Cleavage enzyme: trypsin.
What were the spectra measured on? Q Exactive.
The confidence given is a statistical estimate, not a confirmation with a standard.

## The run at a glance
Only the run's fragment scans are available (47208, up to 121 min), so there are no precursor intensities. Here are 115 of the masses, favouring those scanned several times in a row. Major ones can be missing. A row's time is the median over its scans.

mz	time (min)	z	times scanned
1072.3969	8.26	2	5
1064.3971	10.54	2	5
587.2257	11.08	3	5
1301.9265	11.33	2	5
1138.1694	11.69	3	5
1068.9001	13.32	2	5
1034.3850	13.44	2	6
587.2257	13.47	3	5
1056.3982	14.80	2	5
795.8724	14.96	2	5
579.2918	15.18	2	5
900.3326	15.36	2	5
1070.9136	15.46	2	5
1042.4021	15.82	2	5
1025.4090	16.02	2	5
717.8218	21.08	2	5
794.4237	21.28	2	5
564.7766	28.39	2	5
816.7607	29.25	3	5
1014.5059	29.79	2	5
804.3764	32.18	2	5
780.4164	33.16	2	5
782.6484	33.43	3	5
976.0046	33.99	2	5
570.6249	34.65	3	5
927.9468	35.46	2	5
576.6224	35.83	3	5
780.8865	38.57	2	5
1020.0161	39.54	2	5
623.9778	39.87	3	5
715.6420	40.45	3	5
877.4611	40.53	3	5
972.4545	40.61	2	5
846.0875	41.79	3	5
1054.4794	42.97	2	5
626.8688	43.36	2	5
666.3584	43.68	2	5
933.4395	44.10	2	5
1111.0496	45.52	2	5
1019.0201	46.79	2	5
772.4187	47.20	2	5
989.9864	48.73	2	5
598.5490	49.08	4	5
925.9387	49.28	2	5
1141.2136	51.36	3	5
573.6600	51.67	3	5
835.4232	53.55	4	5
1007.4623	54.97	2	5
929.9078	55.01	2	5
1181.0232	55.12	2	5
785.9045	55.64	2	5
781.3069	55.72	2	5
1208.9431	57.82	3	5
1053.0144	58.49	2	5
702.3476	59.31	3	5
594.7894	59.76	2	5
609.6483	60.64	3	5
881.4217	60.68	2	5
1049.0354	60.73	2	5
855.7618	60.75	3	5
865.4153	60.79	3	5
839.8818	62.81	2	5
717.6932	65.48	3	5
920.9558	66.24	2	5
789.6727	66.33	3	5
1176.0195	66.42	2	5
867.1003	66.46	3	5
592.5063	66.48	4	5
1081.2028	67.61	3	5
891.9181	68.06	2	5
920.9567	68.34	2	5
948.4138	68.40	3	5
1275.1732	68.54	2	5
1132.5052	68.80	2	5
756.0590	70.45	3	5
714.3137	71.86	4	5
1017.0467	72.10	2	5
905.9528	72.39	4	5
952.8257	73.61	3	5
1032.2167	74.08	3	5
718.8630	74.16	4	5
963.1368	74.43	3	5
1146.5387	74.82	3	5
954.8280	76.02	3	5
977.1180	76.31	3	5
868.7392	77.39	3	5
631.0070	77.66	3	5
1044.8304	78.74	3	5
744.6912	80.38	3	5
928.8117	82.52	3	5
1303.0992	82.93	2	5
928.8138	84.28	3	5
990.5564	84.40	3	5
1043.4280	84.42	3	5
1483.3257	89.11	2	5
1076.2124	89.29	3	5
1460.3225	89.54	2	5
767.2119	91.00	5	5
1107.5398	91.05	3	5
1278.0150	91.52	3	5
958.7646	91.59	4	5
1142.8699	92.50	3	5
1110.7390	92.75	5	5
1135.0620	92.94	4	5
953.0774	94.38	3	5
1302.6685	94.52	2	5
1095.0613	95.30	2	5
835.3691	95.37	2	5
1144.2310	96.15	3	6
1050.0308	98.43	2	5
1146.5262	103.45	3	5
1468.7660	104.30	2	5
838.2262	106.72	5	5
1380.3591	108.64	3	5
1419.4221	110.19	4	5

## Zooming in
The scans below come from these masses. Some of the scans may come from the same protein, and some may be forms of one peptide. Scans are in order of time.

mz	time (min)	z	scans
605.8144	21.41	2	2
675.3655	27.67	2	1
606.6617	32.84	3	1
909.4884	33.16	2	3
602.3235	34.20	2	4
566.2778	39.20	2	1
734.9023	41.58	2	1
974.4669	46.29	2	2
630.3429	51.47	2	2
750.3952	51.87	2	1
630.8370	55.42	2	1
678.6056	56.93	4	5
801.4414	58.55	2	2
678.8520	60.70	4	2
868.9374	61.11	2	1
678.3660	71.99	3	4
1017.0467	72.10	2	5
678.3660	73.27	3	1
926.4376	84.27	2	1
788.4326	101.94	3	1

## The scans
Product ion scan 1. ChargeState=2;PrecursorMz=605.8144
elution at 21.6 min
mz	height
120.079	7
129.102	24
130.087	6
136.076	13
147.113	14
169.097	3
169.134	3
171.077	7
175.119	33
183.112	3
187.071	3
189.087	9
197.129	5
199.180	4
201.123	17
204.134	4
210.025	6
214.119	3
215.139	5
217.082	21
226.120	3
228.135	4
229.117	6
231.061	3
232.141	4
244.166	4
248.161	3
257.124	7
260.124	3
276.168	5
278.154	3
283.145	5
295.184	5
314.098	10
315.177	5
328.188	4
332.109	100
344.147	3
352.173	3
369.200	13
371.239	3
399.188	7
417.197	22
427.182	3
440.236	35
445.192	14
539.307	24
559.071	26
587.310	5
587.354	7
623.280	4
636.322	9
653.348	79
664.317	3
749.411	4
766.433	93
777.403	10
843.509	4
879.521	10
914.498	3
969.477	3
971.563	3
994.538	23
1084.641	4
Call: TDDIINVAGHR (confident)
Fragment ions:
m/z 175.119: y1
m/z 369.200: y3
m/z 440.236: y4
m/z 539.307: y5
m/z 653.348: y6
m/z 766.433: y7
m/z 879.521: y8
m/z 994.538: y9
m/z 217.082: b2
m/z 332.109: b3
m/z 445.192: b4
m/z 352.173: y3-NH3
m/z 636.322: y6-NH3
m/z 749.411: y7-NH3
m/z 314.098: b3-H2O
m/z 427.182: b4-H2O
m/z 189.087: a2
m/z 417.197: a4
m/z 201.123: int. DI-CO
m/z 214.119: int. NV
m/z 228.135: int. IN
m/z 229.117: int. DI
m/z 231.061: int. DD
m/z 344.147: int. DDI

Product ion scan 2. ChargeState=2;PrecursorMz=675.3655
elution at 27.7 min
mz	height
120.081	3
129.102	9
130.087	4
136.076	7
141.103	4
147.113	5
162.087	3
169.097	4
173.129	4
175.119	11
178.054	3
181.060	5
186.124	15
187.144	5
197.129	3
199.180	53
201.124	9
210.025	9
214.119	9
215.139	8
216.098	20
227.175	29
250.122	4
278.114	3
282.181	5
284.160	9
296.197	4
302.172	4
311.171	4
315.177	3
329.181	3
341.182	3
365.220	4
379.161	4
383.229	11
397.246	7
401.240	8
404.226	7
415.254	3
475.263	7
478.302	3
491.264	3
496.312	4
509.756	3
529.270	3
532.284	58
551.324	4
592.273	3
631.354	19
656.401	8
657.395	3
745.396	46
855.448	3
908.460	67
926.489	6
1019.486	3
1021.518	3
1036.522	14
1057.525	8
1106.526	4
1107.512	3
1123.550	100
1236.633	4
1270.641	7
Call: ILSQYNVGAQTR (confident)
Fragment ions:
m/z 175.119: y1
m/z 404.226: y3
m/z 475.263: y4
m/z 532.284: y5
m/z 631.354: y6
m/z 745.396: y7
m/z 908.460: y8
m/z 1036.522: y9
m/z 1123.550: y10
m/z 1236.633: y11
m/z 227.175: b2
m/z 1019.486: y9-NH3
m/z 509.756: y9-H2O 2+
m/z 1106.526: y10-NH3
m/z 296.197: b3-H2O
m/z 1057.525: b10-NH3
m/z 199.180: a2
m/z 173.129: int. LS-CO
m/z 186.124: int. NV-CO
m/z 201.124: int. LS
m/z 214.119: int. NV
m/z 216.098: int. SQ
m/z 278.114: int. YN
m/z 311.171: int. LSQ-H2O
m/z 329.181: int. LSQ
m/z 379.161: int. SQY
m/z 136.076: immonium Y

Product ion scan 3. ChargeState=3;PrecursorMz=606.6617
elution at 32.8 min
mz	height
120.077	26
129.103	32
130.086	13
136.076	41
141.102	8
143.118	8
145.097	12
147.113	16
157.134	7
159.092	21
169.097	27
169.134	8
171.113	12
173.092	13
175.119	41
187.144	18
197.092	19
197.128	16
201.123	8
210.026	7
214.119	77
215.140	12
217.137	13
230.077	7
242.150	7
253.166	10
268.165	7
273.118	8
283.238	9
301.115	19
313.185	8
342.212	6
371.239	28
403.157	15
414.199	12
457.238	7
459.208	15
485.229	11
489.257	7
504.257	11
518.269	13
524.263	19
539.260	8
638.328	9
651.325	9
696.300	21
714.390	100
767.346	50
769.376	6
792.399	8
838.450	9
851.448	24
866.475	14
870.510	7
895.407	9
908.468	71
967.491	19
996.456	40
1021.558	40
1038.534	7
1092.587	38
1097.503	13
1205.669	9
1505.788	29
Call: VNVN[+0.9840]GGAIAIGHPVGASGAR (fairly confident)
Fragment ions:
m/z 175.119: y1
m/z 518.269: y6
m/z 714.390: y8
m/z 851.448: y9
m/z 908.468: y10
m/z 1021.558: y11
m/z 1092.587: y12
m/z 1205.669: y13
m/z 1505.788: y17
m/z 214.119: b2
m/z 313.185: b3
m/z 485.229: b5
m/z 197.092: b2-NH3
m/z 457.238: a5
m/z 230.077: int. N[+0.9840]GG
m/z 242.150: int. GAI
m/z 273.118: int. GASG
m/z 301.115: int. N[+0.9840]GGA

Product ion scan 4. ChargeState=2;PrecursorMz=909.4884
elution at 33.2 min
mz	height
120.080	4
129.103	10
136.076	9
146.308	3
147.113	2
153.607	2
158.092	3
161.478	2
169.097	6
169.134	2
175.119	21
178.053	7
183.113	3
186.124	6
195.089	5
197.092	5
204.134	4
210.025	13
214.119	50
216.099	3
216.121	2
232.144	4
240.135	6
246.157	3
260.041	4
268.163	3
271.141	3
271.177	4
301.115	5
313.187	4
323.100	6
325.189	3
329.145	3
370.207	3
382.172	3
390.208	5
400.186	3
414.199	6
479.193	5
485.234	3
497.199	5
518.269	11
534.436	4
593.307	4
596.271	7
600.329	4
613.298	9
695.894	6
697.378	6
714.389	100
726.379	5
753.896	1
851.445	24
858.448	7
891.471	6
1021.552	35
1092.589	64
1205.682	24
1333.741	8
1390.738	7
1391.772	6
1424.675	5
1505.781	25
Same neutral mass as scan 3, at another charge and at about the same time. The peaks in common include that scan's y1, y6, y8, y9, y11, y12, y13 and y17.
Call: VNVN[+0.9840]GGAIAIGHPVGASGAR (confident)
Fragment ions:
m/z 175.119: y1
m/z 246.157: y2
m/z 390.208: y4
m/z 518.269: y6
m/z 714.389: y8
m/z 851.445: y9
m/z 1021.552: y11
m/z 1092.589: y12
m/z 1205.682: y13
m/z 1333.741: y15
m/z 1390.738: y16
m/z 1505.781: y17
m/z 214.119: b2
m/z 313.187: b3
m/z 485.234: b5
m/z 613.298: b7
m/z 726.379: b8
m/z 158.092: y1-NH3
m/z 197.092: b2-NH3
m/z 596.271: b7-NH3
m/z 186.124: a2
m/z 195.089: int. GH
m/z 216.099: int. GAS
m/z 301.115: int. N[+0.9840]GGA
m/z 325.189: int. PVGA
m/z 329.145: int. NVN[+0.9840]

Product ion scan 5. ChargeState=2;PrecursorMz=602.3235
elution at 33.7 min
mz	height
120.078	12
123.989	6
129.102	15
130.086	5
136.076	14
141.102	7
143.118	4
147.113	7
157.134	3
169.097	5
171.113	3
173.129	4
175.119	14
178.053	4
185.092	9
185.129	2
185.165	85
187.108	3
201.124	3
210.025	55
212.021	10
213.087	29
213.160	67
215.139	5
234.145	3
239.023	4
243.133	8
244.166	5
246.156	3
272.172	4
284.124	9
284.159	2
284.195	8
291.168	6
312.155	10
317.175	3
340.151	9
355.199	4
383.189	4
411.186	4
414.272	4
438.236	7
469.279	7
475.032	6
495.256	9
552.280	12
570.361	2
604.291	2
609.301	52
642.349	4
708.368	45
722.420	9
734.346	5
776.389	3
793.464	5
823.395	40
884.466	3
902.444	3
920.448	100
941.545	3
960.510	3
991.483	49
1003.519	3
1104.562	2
Call: VIAPDVGGGFGSK (confident)
Fragment ions:
m/z 147.113: y1
m/z 234.145: y2
m/z 291.168: y3
m/z 438.236: y4
m/z 495.256: y5
m/z 552.280: y6
m/z 609.301: y7
m/z 708.368: y8
m/z 823.395: y9
m/z 920.448: y10
m/z 991.483: y11
m/z 1104.562: y12
m/z 213.160: b2
m/z 284.195: b3
m/z 129.102: y1-H2O
m/z 130.086: y1-NH3
m/z 902.444: y10-H2O
m/z 185.165: a2
m/z 141.102: int. AP-CO
m/z 157.134: int. IA-CO
m/z 169.097: int. AP
m/z 185.092: int. PD-CO
m/z 185.129: int. IA
m/z 213.087: int. PD
m/z 284.124: int. APD
m/z 312.155: int. PDV

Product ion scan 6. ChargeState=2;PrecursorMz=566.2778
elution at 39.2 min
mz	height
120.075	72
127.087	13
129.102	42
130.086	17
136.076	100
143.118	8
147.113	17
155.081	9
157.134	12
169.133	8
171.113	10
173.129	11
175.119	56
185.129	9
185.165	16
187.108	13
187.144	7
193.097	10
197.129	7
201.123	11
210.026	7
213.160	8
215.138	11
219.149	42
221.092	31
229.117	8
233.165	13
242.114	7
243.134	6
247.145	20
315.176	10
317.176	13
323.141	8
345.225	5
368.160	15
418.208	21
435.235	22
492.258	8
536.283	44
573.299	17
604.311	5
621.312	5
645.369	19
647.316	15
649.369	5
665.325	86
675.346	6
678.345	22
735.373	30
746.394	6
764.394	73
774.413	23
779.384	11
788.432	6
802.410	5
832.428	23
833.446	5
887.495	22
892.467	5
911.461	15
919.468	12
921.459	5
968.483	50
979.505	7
Call: YGFVETPYR (confident)
Fragment ions:
m/z 175.119: y1
m/z 435.235: y3
m/z 536.283: y4
m/z 665.325: y5
m/z 764.394: y6
m/z 911.461: y7
m/z 968.483: y8
m/z 221.092: b2
m/z 368.160: b3
m/z 418.208: y3-NH3
m/z 647.316: y5-H2O
m/z 193.097: a2
m/z 201.123: int. VE-CO
m/z 219.149: int. FV-CO
m/z 229.117: int. VE
m/z 247.145: int. FV
m/z 136.076: immonium Y

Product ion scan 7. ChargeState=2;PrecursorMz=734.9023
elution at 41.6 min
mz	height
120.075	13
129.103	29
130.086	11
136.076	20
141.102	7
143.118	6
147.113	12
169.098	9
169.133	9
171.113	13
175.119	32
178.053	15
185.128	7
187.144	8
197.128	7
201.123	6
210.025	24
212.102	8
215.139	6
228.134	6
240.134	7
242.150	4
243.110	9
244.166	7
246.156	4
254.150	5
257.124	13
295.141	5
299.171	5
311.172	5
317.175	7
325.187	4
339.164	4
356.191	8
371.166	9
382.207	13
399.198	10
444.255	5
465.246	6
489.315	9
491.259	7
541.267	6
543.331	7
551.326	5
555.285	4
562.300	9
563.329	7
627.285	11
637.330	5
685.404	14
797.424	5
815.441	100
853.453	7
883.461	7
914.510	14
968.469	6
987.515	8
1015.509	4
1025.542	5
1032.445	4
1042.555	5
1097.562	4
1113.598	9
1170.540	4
Call: LGGQAQVPGVAGTWK (confident)
Fragment ions:
m/z 147.113: y1
m/z 491.259: y4
m/z 562.300: y5
m/z 815.441: y8
m/z 914.510: y9
m/z 1042.555: y10
m/z 1113.598: y11
m/z 171.113: b2
m/z 228.134: b3
m/z 356.191: b4
m/z 555.285: b6
m/z 129.103: y1-H2O
m/z 130.086: y1-NH3
m/z 797.424: y8-H2O
m/z 1025.542: y10-NH3
m/z 339.164: b4-NH3
m/z 637.330: b7-NH3
m/z 143.118: a2
m/z 243.110: int. GGQ
m/z 254.150: int. VPG
m/z 257.124: int. GQA
m/z 299.171: int. AQV
m/z 325.187: int. QVP
m/z 382.207: int. QVPG

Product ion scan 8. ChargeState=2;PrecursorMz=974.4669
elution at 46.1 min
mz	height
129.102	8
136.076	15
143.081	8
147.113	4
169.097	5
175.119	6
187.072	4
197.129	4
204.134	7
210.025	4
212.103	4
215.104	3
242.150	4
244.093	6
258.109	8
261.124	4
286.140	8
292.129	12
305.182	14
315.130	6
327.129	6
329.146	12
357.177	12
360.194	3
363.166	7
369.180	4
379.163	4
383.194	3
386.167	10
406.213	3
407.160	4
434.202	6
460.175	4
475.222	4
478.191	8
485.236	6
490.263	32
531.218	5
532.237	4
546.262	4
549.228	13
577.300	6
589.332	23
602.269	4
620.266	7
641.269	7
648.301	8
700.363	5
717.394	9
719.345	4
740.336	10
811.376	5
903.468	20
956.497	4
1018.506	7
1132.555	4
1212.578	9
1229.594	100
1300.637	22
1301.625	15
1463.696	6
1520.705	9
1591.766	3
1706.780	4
Call: AAVDAGYAPNDWQVGQTGK (confident)
Fragment ions:
m/z 147.113: y1
m/z 204.134: y2
m/z 305.182: y3
m/z 490.263: y5
m/z 589.332: y6
m/z 717.394: y7
m/z 903.468: y8
m/z 1018.506: y9
m/z 1132.555: y10
m/z 1229.594: y11
m/z 1300.637: y12
m/z 1463.696: y13
m/z 1520.705: y14
m/z 1591.766: y15
m/z 1706.780: y16
m/z 143.081: b2
m/z 242.150: b3
m/z 357.177: b4
m/z 485.236: b6
m/z 648.301: b7
m/z 719.345: b8
m/z 129.102: y1-H2O
m/z 700.363: y7-NH3
m/z 1212.578: y11-NH3
m/z 169.097: int. AP
m/z 187.072: int. DA
m/z 212.103: int. PN
m/z 215.104: int. VD
m/z 244.093: int. DAG
m/z 286.140: int. AVD
m/z 292.129: int. AGY
m/z 327.129: int. PND
m/z 363.166: int. AGYA
m/z 407.160: int. DAGY
m/z 641.269: int. PNDWQ
m/z 740.336: int. PNDWQV
m/z 136.076: immonium Y

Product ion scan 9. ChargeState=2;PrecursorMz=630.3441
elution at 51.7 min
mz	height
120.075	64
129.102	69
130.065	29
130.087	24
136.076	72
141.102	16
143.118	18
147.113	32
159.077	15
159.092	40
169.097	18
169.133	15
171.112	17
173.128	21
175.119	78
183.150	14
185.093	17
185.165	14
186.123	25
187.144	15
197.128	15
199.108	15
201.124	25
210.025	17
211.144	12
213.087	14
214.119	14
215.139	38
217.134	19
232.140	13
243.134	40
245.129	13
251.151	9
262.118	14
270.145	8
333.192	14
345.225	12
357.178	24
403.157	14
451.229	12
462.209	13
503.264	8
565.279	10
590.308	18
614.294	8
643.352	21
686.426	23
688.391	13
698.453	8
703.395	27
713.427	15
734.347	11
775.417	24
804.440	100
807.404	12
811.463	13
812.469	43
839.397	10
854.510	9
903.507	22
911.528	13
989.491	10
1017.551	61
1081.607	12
Call: LENVTLNMLGR (confident)
Fragment ions:
m/z 175.119: y1
m/z 232.140: y2
m/z 345.225: y3
m/z 590.308: y5
m/z 703.395: y6
m/z 804.440: y7
m/z 903.507: y8
m/z 1017.551: y9
m/z 243.134: b2
m/z 357.178: b3
m/z 215.139: a2

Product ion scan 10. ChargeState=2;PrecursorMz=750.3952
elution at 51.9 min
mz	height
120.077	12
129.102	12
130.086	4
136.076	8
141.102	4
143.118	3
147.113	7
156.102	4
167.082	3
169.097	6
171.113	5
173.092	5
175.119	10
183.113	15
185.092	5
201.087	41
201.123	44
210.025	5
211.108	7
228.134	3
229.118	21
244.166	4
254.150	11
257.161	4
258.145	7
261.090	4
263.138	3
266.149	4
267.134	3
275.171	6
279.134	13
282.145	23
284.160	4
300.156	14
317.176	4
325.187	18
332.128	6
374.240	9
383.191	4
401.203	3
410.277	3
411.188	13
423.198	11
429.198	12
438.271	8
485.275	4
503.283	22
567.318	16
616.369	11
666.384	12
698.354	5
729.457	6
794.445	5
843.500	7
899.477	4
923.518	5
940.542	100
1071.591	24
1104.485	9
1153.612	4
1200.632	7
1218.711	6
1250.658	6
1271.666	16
Call: EVAEMPNLIEVQK (confident)
Fragment ions:
m/z 147.113: y1
m/z 275.171: y2
m/z 374.240: y3
m/z 503.283: y4
m/z 616.369: y5
m/z 729.457: y6
m/z 843.500: y7
m/z 940.542: y8
m/z 1071.591: y9
m/z 1200.632: y10
m/z 1271.666: y11
m/z 229.118: b2
m/z 300.156: b3
m/z 429.198: b4
m/z 129.102: y1-H2O
m/z 130.086: y1-NH3
m/z 257.161: y2-H2O
m/z 258.145: y2-NH3
m/z 485.275: y4-H2O
m/z 923.518: y8-NH3
m/z 211.108: b2-H2O
m/z 282.145: b3-H2O
m/z 411.188: b4-H2O
m/z 201.123: a2
m/z 401.203: a4
m/z 143.118: int. VA-CO
m/z 171.113: int. VA
m/z 173.092: int. AE-CO
m/z 201.087: int. AE
m/z 228.134: int. NL
m/z 261.090: int. EM
m/z 325.187: int. PNL
m/z 332.128: int. AEM
m/z 438.271: int. PNLI
m/z 567.318: int. PNLIE
m/z 666.384: int. PNLIEV

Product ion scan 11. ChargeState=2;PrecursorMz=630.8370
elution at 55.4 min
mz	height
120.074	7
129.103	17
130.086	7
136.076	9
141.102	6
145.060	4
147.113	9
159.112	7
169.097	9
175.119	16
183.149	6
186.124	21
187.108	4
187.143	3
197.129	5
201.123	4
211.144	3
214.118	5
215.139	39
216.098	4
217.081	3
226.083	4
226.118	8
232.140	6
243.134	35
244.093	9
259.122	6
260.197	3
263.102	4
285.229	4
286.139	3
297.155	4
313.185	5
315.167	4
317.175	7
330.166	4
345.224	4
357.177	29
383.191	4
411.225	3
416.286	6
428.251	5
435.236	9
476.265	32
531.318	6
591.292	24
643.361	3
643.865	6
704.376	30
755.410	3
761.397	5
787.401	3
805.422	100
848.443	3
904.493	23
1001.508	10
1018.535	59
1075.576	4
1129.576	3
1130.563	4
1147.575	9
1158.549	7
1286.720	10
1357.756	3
Against scan 9, the neutral mass is about 0.99 Da heavier. Shared peaks include scan 9's b2, b3, y1, y2 and y3. Shifted by that mass: that scan's y5 to 591.292, y6 to 704.376, y7 to 805.422, y8 to 904.493, y9 to 1018.535.
Call: LENVTLN[+0.9840]MLGR (confident)
Fragment ions:
m/z 175.119: y1
m/z 232.140: y2
m/z 345.224: y3
m/z 476.265: y4
m/z 591.292: y5
m/z 704.376: y6
m/z 805.422: y7
m/z 904.493: y8
m/z 1018.535: y9
m/z 1147.575: y10
m/z 243.134: b2
m/z 357.177: b3
m/z 1001.508: y9-NH3
m/z 1129.576: y10-H2O
m/z 215.139: a2
m/z 186.124: int. NV-CO
m/z 201.123: int. VT
m/z 214.118: int. NV
m/z 216.098: int. EN-CO
m/z 226.083: int. EN-H2O
m/z 244.093: int. EN
m/z 297.155: int. NVT-H2O
m/z 315.167: int. NVT
m/z 330.166: int. TLN[+0.9840]
m/z 428.251: int. NVTL

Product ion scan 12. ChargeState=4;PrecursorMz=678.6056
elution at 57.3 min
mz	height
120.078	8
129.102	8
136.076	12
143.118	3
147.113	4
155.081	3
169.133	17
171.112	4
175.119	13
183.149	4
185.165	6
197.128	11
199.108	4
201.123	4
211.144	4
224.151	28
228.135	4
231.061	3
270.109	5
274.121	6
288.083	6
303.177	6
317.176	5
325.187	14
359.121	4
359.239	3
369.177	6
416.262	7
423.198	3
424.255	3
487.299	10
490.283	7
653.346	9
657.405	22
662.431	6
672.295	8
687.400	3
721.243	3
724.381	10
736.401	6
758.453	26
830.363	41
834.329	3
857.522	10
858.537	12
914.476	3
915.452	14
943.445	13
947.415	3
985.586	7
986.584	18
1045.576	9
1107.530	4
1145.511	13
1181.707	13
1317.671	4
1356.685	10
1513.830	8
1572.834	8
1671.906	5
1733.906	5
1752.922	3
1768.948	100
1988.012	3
Call: SLSVGAPKSGTELNSRAILSAAGM[+15.9949]SYK (fairly confident)
Fragment ions:
m/z 147.113: y1
m/z 199.108: y3 2+
m/z 672.295: y6
m/z 830.363: y8
m/z 943.445: y9
m/z 914.476: y17 2+
m/z 201.123: b2
m/z 1768.948: b18
m/z 129.102: y1-H2O
m/z 228.135: int. VGA
m/z 325.187: int. VGAP
m/z 136.076: immonium Y

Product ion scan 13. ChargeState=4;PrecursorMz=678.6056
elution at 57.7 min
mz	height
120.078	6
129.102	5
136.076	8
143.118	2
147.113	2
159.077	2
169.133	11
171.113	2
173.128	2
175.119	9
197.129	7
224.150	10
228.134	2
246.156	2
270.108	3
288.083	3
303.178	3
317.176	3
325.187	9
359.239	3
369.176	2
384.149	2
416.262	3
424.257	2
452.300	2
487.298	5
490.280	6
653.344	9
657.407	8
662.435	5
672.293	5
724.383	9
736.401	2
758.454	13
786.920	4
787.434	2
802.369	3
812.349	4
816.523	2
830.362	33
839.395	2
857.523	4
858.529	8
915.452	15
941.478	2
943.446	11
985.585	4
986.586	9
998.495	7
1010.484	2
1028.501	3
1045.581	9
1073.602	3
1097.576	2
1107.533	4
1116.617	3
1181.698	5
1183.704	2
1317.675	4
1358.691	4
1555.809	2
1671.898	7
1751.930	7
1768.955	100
The same precursor as scan 12 and at about the same time. The peaks in common include that scan's b18, y1, y6, y8 and y9.
Call: SLSVGAPKSGTELNSRAILSAAGM[+15.9949]SYK (tentative)
Fragment ions:
m/z 147.113: y1
m/z 672.293: y6
m/z 830.362: y8
m/z 943.446: y9
m/z 1768.955: b18
m/z 129.102: y1-H2O
m/z 812.349: y8-H2O
m/z 1751.930: b18-NH3
m/z 173.128: a2
m/z 228.134: int. VGA
m/z 136.076: immonium Y

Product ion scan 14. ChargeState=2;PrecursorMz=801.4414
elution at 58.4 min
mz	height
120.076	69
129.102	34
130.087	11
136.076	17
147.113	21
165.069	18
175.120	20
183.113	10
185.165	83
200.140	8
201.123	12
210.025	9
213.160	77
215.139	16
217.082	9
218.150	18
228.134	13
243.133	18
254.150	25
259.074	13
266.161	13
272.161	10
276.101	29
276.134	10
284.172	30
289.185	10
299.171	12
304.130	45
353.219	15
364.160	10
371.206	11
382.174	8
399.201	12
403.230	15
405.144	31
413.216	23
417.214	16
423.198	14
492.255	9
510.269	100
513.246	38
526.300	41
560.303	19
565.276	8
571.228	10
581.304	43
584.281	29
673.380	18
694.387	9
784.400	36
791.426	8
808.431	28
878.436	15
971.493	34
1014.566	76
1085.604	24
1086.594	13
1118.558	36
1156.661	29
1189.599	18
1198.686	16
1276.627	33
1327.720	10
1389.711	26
Call: LVLSAFYNIAPEHK (confident)
Fragment ions:
m/z 147.113: y1
m/z 284.172: y2
m/z 413.216: y3
m/z 510.269: y4
m/z 581.304: y5
m/z 694.387: y6
m/z 808.431: y7
m/z 971.493: y8
m/z 1118.558: y9
m/z 1189.599: y10
m/z 1276.627: y11
m/z 1389.711: y12
m/z 213.160: b2
m/z 129.102: y1-H2O
m/z 130.087: y1-NH3
m/z 266.161: y2-H2O
m/z 492.255: y4-H2O
m/z 185.165: a2
m/z 254.150: int. LSA-H2O
m/z 272.161: int. LSA
m/z 299.171: int. NIA
m/z 364.160: int. PEH
m/z 382.174: int. AFY
m/z 136.076: immonium Y

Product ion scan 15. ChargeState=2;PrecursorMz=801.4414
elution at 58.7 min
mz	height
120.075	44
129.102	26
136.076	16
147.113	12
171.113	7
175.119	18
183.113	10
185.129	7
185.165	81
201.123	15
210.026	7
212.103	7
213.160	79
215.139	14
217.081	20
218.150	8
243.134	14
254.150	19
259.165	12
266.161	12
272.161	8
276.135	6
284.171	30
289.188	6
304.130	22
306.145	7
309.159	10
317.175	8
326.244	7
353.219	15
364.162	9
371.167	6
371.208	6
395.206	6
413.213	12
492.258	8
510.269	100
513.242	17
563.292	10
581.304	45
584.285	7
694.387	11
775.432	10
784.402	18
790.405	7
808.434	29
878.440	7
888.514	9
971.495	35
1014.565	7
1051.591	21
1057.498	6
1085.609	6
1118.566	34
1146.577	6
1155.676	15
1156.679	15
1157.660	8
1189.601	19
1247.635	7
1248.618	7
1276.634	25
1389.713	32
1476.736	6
The same precursor as scan 14 and at about the same time. Recurring here: that scan's y5, y6, y7, y8, y9, y10, y11 and y12.
Call: LVLSAFYNIAPEHK (confident)
Fragment ions:
m/z 147.113: y1
m/z 284.171: y2
m/z 413.213: y3
m/z 510.269: y4
m/z 581.304: y5
m/z 694.387: y6
m/z 808.434: y7
m/z 971.495: y8
m/z 1118.566: y9
m/z 1189.601: y10
m/z 1276.634: y11
m/z 1389.713: y12
m/z 213.160: b2
m/z 326.244: b3
m/z 129.102: y1-H2O
m/z 266.161: y2-H2O
m/z 395.206: y3-H2O
m/z 492.258: y4-H2O
m/z 563.292: y5-H2O
m/z 185.165: a2
m/z 183.113: int. LS-H2O
m/z 185.129: int. IA
m/z 201.123: int. LS
m/z 254.150: int. LSA-H2O
m/z 272.161: int. LSA
m/z 306.145: int. SAF
m/z 364.162: int. PEH
m/z 136.076: immonium Y

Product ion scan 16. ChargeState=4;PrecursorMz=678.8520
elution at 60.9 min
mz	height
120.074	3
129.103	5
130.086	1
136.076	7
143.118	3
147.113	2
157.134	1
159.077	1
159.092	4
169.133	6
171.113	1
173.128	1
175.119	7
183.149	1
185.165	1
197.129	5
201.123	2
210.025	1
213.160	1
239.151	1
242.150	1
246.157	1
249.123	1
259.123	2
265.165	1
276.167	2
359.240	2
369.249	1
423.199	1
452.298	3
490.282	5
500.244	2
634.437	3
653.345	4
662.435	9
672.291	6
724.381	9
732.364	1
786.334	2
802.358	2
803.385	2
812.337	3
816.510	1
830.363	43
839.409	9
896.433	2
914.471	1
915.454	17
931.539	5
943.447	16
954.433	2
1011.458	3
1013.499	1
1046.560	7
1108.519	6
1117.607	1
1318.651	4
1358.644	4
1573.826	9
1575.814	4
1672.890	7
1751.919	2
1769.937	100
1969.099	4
Call: SLSVGAPKSGTELN[+0.9840]SRAILSAAGM[+15.9949]SYK (tentative); else SLSVGAPKSGTELNSRAILSAAGM[+15.9949]SYK selected as M+1 (doubtful)
Either deamidation, or the instrument picked a heavier isotope.
Fragment ions, taking the likeliest candidate:
m/z 147.113: y1
m/z 672.291: y6
m/z 830.363: y8
m/z 943.447: y9
m/z 201.123: b2
m/z 1769.937: b18
m/z 129.103: y1-H2O
m/z 130.086: y1-NH3
m/z 1751.919: b18-H2O
m/z 173.128: a2
m/z 159.077: int. GT
m/z 136.076: immonium Y

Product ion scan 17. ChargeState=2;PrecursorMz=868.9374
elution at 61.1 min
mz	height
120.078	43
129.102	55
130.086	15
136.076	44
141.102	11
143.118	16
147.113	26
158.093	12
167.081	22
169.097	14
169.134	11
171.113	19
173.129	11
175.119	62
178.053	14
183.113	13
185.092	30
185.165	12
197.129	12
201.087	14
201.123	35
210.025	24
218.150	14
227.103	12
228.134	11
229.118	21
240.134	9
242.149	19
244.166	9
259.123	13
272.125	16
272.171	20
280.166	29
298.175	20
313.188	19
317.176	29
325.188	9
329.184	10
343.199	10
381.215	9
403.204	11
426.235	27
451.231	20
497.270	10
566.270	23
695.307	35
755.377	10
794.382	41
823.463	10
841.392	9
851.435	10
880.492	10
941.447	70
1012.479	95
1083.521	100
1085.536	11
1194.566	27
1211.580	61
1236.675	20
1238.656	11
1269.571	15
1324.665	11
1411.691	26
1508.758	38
Call: VEPSLQAAFVEYGGNR (confident)
Fragment ions:
m/z 175.119: y1
m/z 403.204: y4
m/z 566.270: y5
m/z 695.307: y6
m/z 794.382: y7
m/z 941.447: y8
m/z 1012.479: y9
m/z 1083.521: y10
m/z 1211.580: y11
m/z 1324.665: y12
m/z 1411.691: y13
m/z 1508.758: y14
m/z 229.118: b2
m/z 158.093: y1-NH3
m/z 1194.566: y11-NH3
m/z 201.123: a2
m/z 298.175: a3
m/z 167.081: int. PS-H2O
m/z 185.092: int. PS
m/z 227.103: int. EP
m/z 242.149: int. LQ
m/z 313.188: int. LQA
m/z 329.184: int. SLQ
m/z 426.235: int. PSLQ
m/z 497.270: int. PSLQA
m/z 120.078: immonium F
m/z 136.076: immonium Y

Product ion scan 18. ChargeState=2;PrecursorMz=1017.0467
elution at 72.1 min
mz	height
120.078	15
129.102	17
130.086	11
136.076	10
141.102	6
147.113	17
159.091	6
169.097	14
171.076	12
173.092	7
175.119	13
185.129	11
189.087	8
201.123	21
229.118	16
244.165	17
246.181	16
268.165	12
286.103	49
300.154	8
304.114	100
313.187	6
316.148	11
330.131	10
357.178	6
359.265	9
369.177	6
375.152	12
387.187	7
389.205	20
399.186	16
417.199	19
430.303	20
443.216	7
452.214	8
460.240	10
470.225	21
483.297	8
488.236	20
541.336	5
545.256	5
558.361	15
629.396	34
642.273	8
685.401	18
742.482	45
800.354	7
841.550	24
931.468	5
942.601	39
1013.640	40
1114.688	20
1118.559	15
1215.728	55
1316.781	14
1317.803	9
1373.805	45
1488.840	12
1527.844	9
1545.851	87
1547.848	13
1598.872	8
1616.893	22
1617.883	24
Call: TSDLAGDGTTTATVLAQAIVK (confident)
Fragment ions:
m/z 147.113: y1
m/z 246.181: y2
m/z 359.265: y3
m/z 430.303: y4
m/z 558.361: y5
m/z 629.396: y6
m/z 742.482: y7
m/z 841.550: y8
m/z 942.601: y9
m/z 1013.640: y10
m/z 1114.688: y11
m/z 1215.728: y12
m/z 1316.781: y13
m/z 1373.805: y14
m/z 1488.840: y15
m/z 1545.851: y16
m/z 1616.893: y17
m/z 189.087: b2
m/z 304.114: b3
m/z 417.199: b4
m/z 488.236: b5
m/z 545.256: b6
m/z 129.102: y1-H2O
m/z 130.086: y1-NH3
m/z 541.336: y5-NH3
m/z 1527.844: y16-H2O
m/z 1598.872: y17-H2O
m/z 171.076: b2-H2O
m/z 286.103: b3-H2O
m/z 399.186: b4-H2O
m/z 470.225: b5-H2O
m/z 642.273: b7-H2O
m/z 389.205: a4
m/z 460.240: a5
m/z 173.092: int. TA
m/z 185.129: int. LA
m/z 201.123: int. TV
m/z 229.118: int. DL
m/z 300.154: int. DLA
m/z 313.187: int. LAQ
m/z 316.148: int. SDL
m/z 357.178: int. DLAG
m/z 375.152: int. DGTT
m/z 387.187: int. SDLA
m/z 1617.883: y17 iso1

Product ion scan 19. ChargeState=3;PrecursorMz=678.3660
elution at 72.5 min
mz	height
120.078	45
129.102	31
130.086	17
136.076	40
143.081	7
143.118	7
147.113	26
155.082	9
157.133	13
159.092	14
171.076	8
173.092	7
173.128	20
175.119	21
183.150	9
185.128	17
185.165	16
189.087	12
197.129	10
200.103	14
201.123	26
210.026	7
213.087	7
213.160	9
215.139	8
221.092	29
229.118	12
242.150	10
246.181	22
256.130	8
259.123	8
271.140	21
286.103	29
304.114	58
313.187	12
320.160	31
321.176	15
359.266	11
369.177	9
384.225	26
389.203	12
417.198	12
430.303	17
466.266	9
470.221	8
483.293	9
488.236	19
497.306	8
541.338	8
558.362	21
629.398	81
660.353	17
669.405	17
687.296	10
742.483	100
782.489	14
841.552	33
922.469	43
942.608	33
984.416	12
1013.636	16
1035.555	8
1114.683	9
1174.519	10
Same neutral mass as scan 18, in a different charge state and at about the same time. Shared peaks include that scan's y3, y4, y5, y6, y7, y8, y10 and y11.
Call: TSDLAGDGTTTATVLAQAIVK (confident)
Fragment ions:
m/z 147.113: y1
m/z 246.181: y2
m/z 359.266: y3
m/z 430.303: y4
m/z 558.362: y5
m/z 629.398: y6
m/z 742.483: y7
m/z 841.552: y8
m/z 1013.636: y10
m/z 1114.683: y11
m/z 189.087: b2
m/z 304.114: b3
m/z 417.198: b4
m/z 488.236: b5
m/z 129.102: y1-H2O
m/z 130.086: y1-NH3
m/z 541.338: y5-NH3
m/z 171.076: b2-H2O
m/z 286.103: b3-H2O
m/z 470.221: b5-H2O
m/z 1174.519: b13-H2O
m/z 389.203: a4
m/z 155.082: int. TA-H2O
m/z 157.133: int. LA-CO
m/z 173.092: int. TA
m/z 173.128: int. TV-CO
m/z 185.128: int. LA
m/z 185.165: int. VL-CO
m/z 200.103: int. AQ
m/z 201.123: int. TV
m/z 213.160: int. VL
m/z 229.118: int. DL
m/z 242.150: int. LAG
m/z 271.140: int. AQA
m/z 313.187: int. LAQ
m/z 384.225: int. LAQA

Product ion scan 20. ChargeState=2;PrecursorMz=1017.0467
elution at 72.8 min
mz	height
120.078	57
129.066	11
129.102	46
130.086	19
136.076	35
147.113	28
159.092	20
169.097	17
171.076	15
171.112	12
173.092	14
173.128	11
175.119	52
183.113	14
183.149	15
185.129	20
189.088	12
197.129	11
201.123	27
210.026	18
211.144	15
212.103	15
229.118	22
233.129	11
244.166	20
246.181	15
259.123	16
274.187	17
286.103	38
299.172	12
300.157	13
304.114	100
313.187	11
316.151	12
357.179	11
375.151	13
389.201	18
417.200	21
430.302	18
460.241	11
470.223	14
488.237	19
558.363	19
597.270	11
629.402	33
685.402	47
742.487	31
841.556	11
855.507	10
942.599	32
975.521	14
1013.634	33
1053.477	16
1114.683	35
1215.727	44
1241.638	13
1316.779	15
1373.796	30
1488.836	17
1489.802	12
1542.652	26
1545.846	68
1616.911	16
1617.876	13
Same precursor as scan 18. Shared peaks include scan 18's y10, y11, y12, y13, y14, y15, y16 and y17.
Call: TSDLAGDGTTTATVLAQAIVK (confident)
Fragment ions:
m/z 147.113: y1
m/z 246.181: y2
m/z 430.302: y4
m/z 558.363: y5
m/z 629.402: y6
m/z 742.487: y7
m/z 841.556: y8
m/z 942.599: y9
m/z 1013.634: y10
m/z 1114.683: y11
m/z 1215.727: y12
m/z 1316.779: y13
m/z 1373.796: y14
m/z 1488.836: y15
m/z 1545.846: y16
m/z 1616.911: y17
m/z 189.088: b2
m/z 304.114: b3
m/z 417.200: b4
m/z 488.237: b5
m/z 129.102: y1-H2O
m/z 130.086: y1-NH3
m/z 171.076: b2-H2O
m/z 286.103: b3-H2O
m/z 470.223: b5-H2O
m/z 389.201: a4
m/z 460.241: a5
m/z 129.066: int. AG
m/z 173.092: int. TA
m/z 173.128: int. TV-CO
m/z 183.113: int. TV-H2O
m/z 185.129: int. LA
m/z 201.123: int. TV
m/z 229.118: int. DL
m/z 300.157: int. DLA
m/z 313.187: int. LAQ
m/z 316.151: int. SDL
m/z 357.179: int. DLAG
m/z 375.151: int. DGTT

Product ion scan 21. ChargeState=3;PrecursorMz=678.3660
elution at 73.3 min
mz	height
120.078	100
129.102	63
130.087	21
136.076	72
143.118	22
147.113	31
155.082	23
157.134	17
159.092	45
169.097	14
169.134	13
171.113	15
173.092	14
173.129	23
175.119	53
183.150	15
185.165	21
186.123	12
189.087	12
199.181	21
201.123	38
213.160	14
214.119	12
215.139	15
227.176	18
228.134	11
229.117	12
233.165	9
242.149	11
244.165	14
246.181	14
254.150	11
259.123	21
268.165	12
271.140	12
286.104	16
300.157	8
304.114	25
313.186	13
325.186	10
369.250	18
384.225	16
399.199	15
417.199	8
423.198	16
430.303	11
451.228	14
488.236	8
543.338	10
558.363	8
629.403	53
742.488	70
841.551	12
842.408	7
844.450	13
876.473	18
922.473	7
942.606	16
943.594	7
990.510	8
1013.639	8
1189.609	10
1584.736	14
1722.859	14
Same precursor as scan 19. The peaks in common include that scan's y1, y2, y4, y5, y6, y7, y8 and y10.
Call: TSDLAGDGTTTATVLAQAIVK (confident)
Fragment ions:
m/z 147.113: y1
m/z 246.181: y2
m/z 430.303: y4
m/z 558.363: y5
m/z 629.403: y6
m/z 742.488: y7
m/z 841.551: y8
m/z 942.606: y9
m/z 1013.639: y10
m/z 189.087: b2
m/z 304.114: b3
m/z 417.199: b4
m/z 488.236: b5
m/z 129.102: y1-H2O
m/z 130.087: y1-NH3
m/z 286.104: b3-H2O
m/z 242.149: int. LAG
m/z 271.140: int. AQA
m/z 300.157: int. DLA
m/z 313.186: int. LAQ
m/z 384.225: int. LAQA

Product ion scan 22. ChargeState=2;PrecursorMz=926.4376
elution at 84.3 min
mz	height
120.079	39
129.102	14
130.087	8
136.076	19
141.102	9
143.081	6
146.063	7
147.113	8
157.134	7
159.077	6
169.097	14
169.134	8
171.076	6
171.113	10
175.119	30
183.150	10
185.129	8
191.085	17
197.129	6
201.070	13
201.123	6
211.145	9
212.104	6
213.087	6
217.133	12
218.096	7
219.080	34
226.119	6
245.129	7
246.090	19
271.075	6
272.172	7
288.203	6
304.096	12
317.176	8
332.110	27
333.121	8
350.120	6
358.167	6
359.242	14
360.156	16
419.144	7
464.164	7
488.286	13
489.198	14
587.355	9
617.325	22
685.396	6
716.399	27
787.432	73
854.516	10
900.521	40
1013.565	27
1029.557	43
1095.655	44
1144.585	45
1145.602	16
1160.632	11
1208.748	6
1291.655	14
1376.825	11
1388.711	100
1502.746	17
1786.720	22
Call: MSMNPFDEIAVEEALR (confident)
Fragment ions:
m/z 175.119: y1
m/z 288.203: y2
m/z 359.242: y3
m/z 488.286: y4
m/z 617.325: y5
m/z 716.399: y6
m/z 787.432: y7
m/z 900.521: y8
m/z 1029.557: y9
m/z 1144.585: y10
m/z 1291.655: y11
m/z 1388.711: y12
m/z 1502.746: y13
m/z 219.080: b2
m/z 350.120: b3
m/z 464.164: b4
m/z 201.070: b2-H2O
m/z 332.110: b3-H2O
m/z 191.085: a2
m/z 157.134: int. IA-CO
m/z 171.113: int. AV
m/z 185.129: int. IA
m/z 212.104: int. NP
m/z 217.133: int. PF-CO
m/z 218.096: int. MN-CO
m/z 245.129: int. PF
m/z 246.090: int. MN
m/z 333.121: int. SMN
m/z 360.156: int. PFD
m/z 489.198: int. PFDE
m/z 120.079: immonium F

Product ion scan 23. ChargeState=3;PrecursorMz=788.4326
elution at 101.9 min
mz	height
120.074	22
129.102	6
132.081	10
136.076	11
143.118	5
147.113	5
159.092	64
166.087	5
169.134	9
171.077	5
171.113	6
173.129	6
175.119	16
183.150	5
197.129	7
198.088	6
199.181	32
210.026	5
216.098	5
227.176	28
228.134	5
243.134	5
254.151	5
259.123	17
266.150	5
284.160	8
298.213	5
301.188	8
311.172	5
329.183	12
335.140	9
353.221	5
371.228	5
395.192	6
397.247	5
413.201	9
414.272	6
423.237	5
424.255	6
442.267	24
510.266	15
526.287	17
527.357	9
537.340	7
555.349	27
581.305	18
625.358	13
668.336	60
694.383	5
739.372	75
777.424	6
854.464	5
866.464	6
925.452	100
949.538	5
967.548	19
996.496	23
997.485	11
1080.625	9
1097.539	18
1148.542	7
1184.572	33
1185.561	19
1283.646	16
Call: ILASGLSVPELVSTAWASASTFR (confident)
Fragment ions:
m/z 175.119: y1
m/z 423.237: y3
m/z 510.266: y4
m/z 581.305: y5
m/z 668.336: y6
m/z 739.372: y7
m/z 925.452: y8
m/z 996.496: y9
m/z 1097.539: y10
m/z 1184.572: y11
m/z 1283.646: y12
m/z 227.176: b2
m/z 298.213: b3
m/z 442.267: b5
m/z 555.349: b6
m/z 967.548: b10
m/z 1080.625: b11
m/z 424.255: b5-H2O
m/z 537.340: b6-H2O
m/z 949.538: b10-H2O
m/z 199.181: a2
m/z 414.272: a5
m/z 527.357: a6
m/z 143.118: int. GL-CO
m/z 169.134: int. VP-CO
m/z 171.113: int. GL
m/z 197.129: int. VP
m/z 198.088: int. ASG-H2O
m/z 216.098: int. ASG
m/z 243.134: int. EL
m/z 266.150: int. SVP-H2O
m/z 284.160: int. SVP
m/z 329.183: int. LASG
m/z 397.247: int. LSVP
m/z 413.201: int. SVPE
m/z 526.287: int. PELVS
m/z 159.092: immonium W

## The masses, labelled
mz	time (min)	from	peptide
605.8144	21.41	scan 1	TDDIINVAGHR
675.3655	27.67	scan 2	ILSQYNVGAQTR
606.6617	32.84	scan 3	VNVN[+0.9840]GGAIAIGHPVGASGAR
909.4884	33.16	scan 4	VNVN[+0.9840]GGAIAIGHPVGASGAR
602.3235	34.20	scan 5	VIAPDVGGGFGSK
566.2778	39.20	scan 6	YGFVETPYR
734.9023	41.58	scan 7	LGGQAQVPGVAGTWK
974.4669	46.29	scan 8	AAVDAGYAPNDWQVGQTGK
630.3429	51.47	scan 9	LENVTLNMLGR
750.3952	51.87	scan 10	EVAEMPNLIEVQK
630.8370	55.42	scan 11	LENVTLN[+0.9840]MLGR
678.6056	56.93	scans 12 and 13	SLSVGAPKSGTELNSRAILSAAGM[+15.9949]SYK
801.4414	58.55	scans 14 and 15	LVLSAFYNIAPEHK
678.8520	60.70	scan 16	SLSVGAPKSGTELN[+0.9840]SRAILSAAGM[+15.9949]SYK (only a guess)
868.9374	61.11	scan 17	VEPSLQAAFVEYGGNR
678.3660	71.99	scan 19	TSDLAGDGTTTATVLAQAIVK
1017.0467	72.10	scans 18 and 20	TSDLAGDGTTTATVLAQAIVK
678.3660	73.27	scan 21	TSDLAGDGTTTATVLAQAIVK
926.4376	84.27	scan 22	MSMNPFDEIAVEEALR
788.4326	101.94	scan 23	ILASGLSVPELVSTAWASASTFR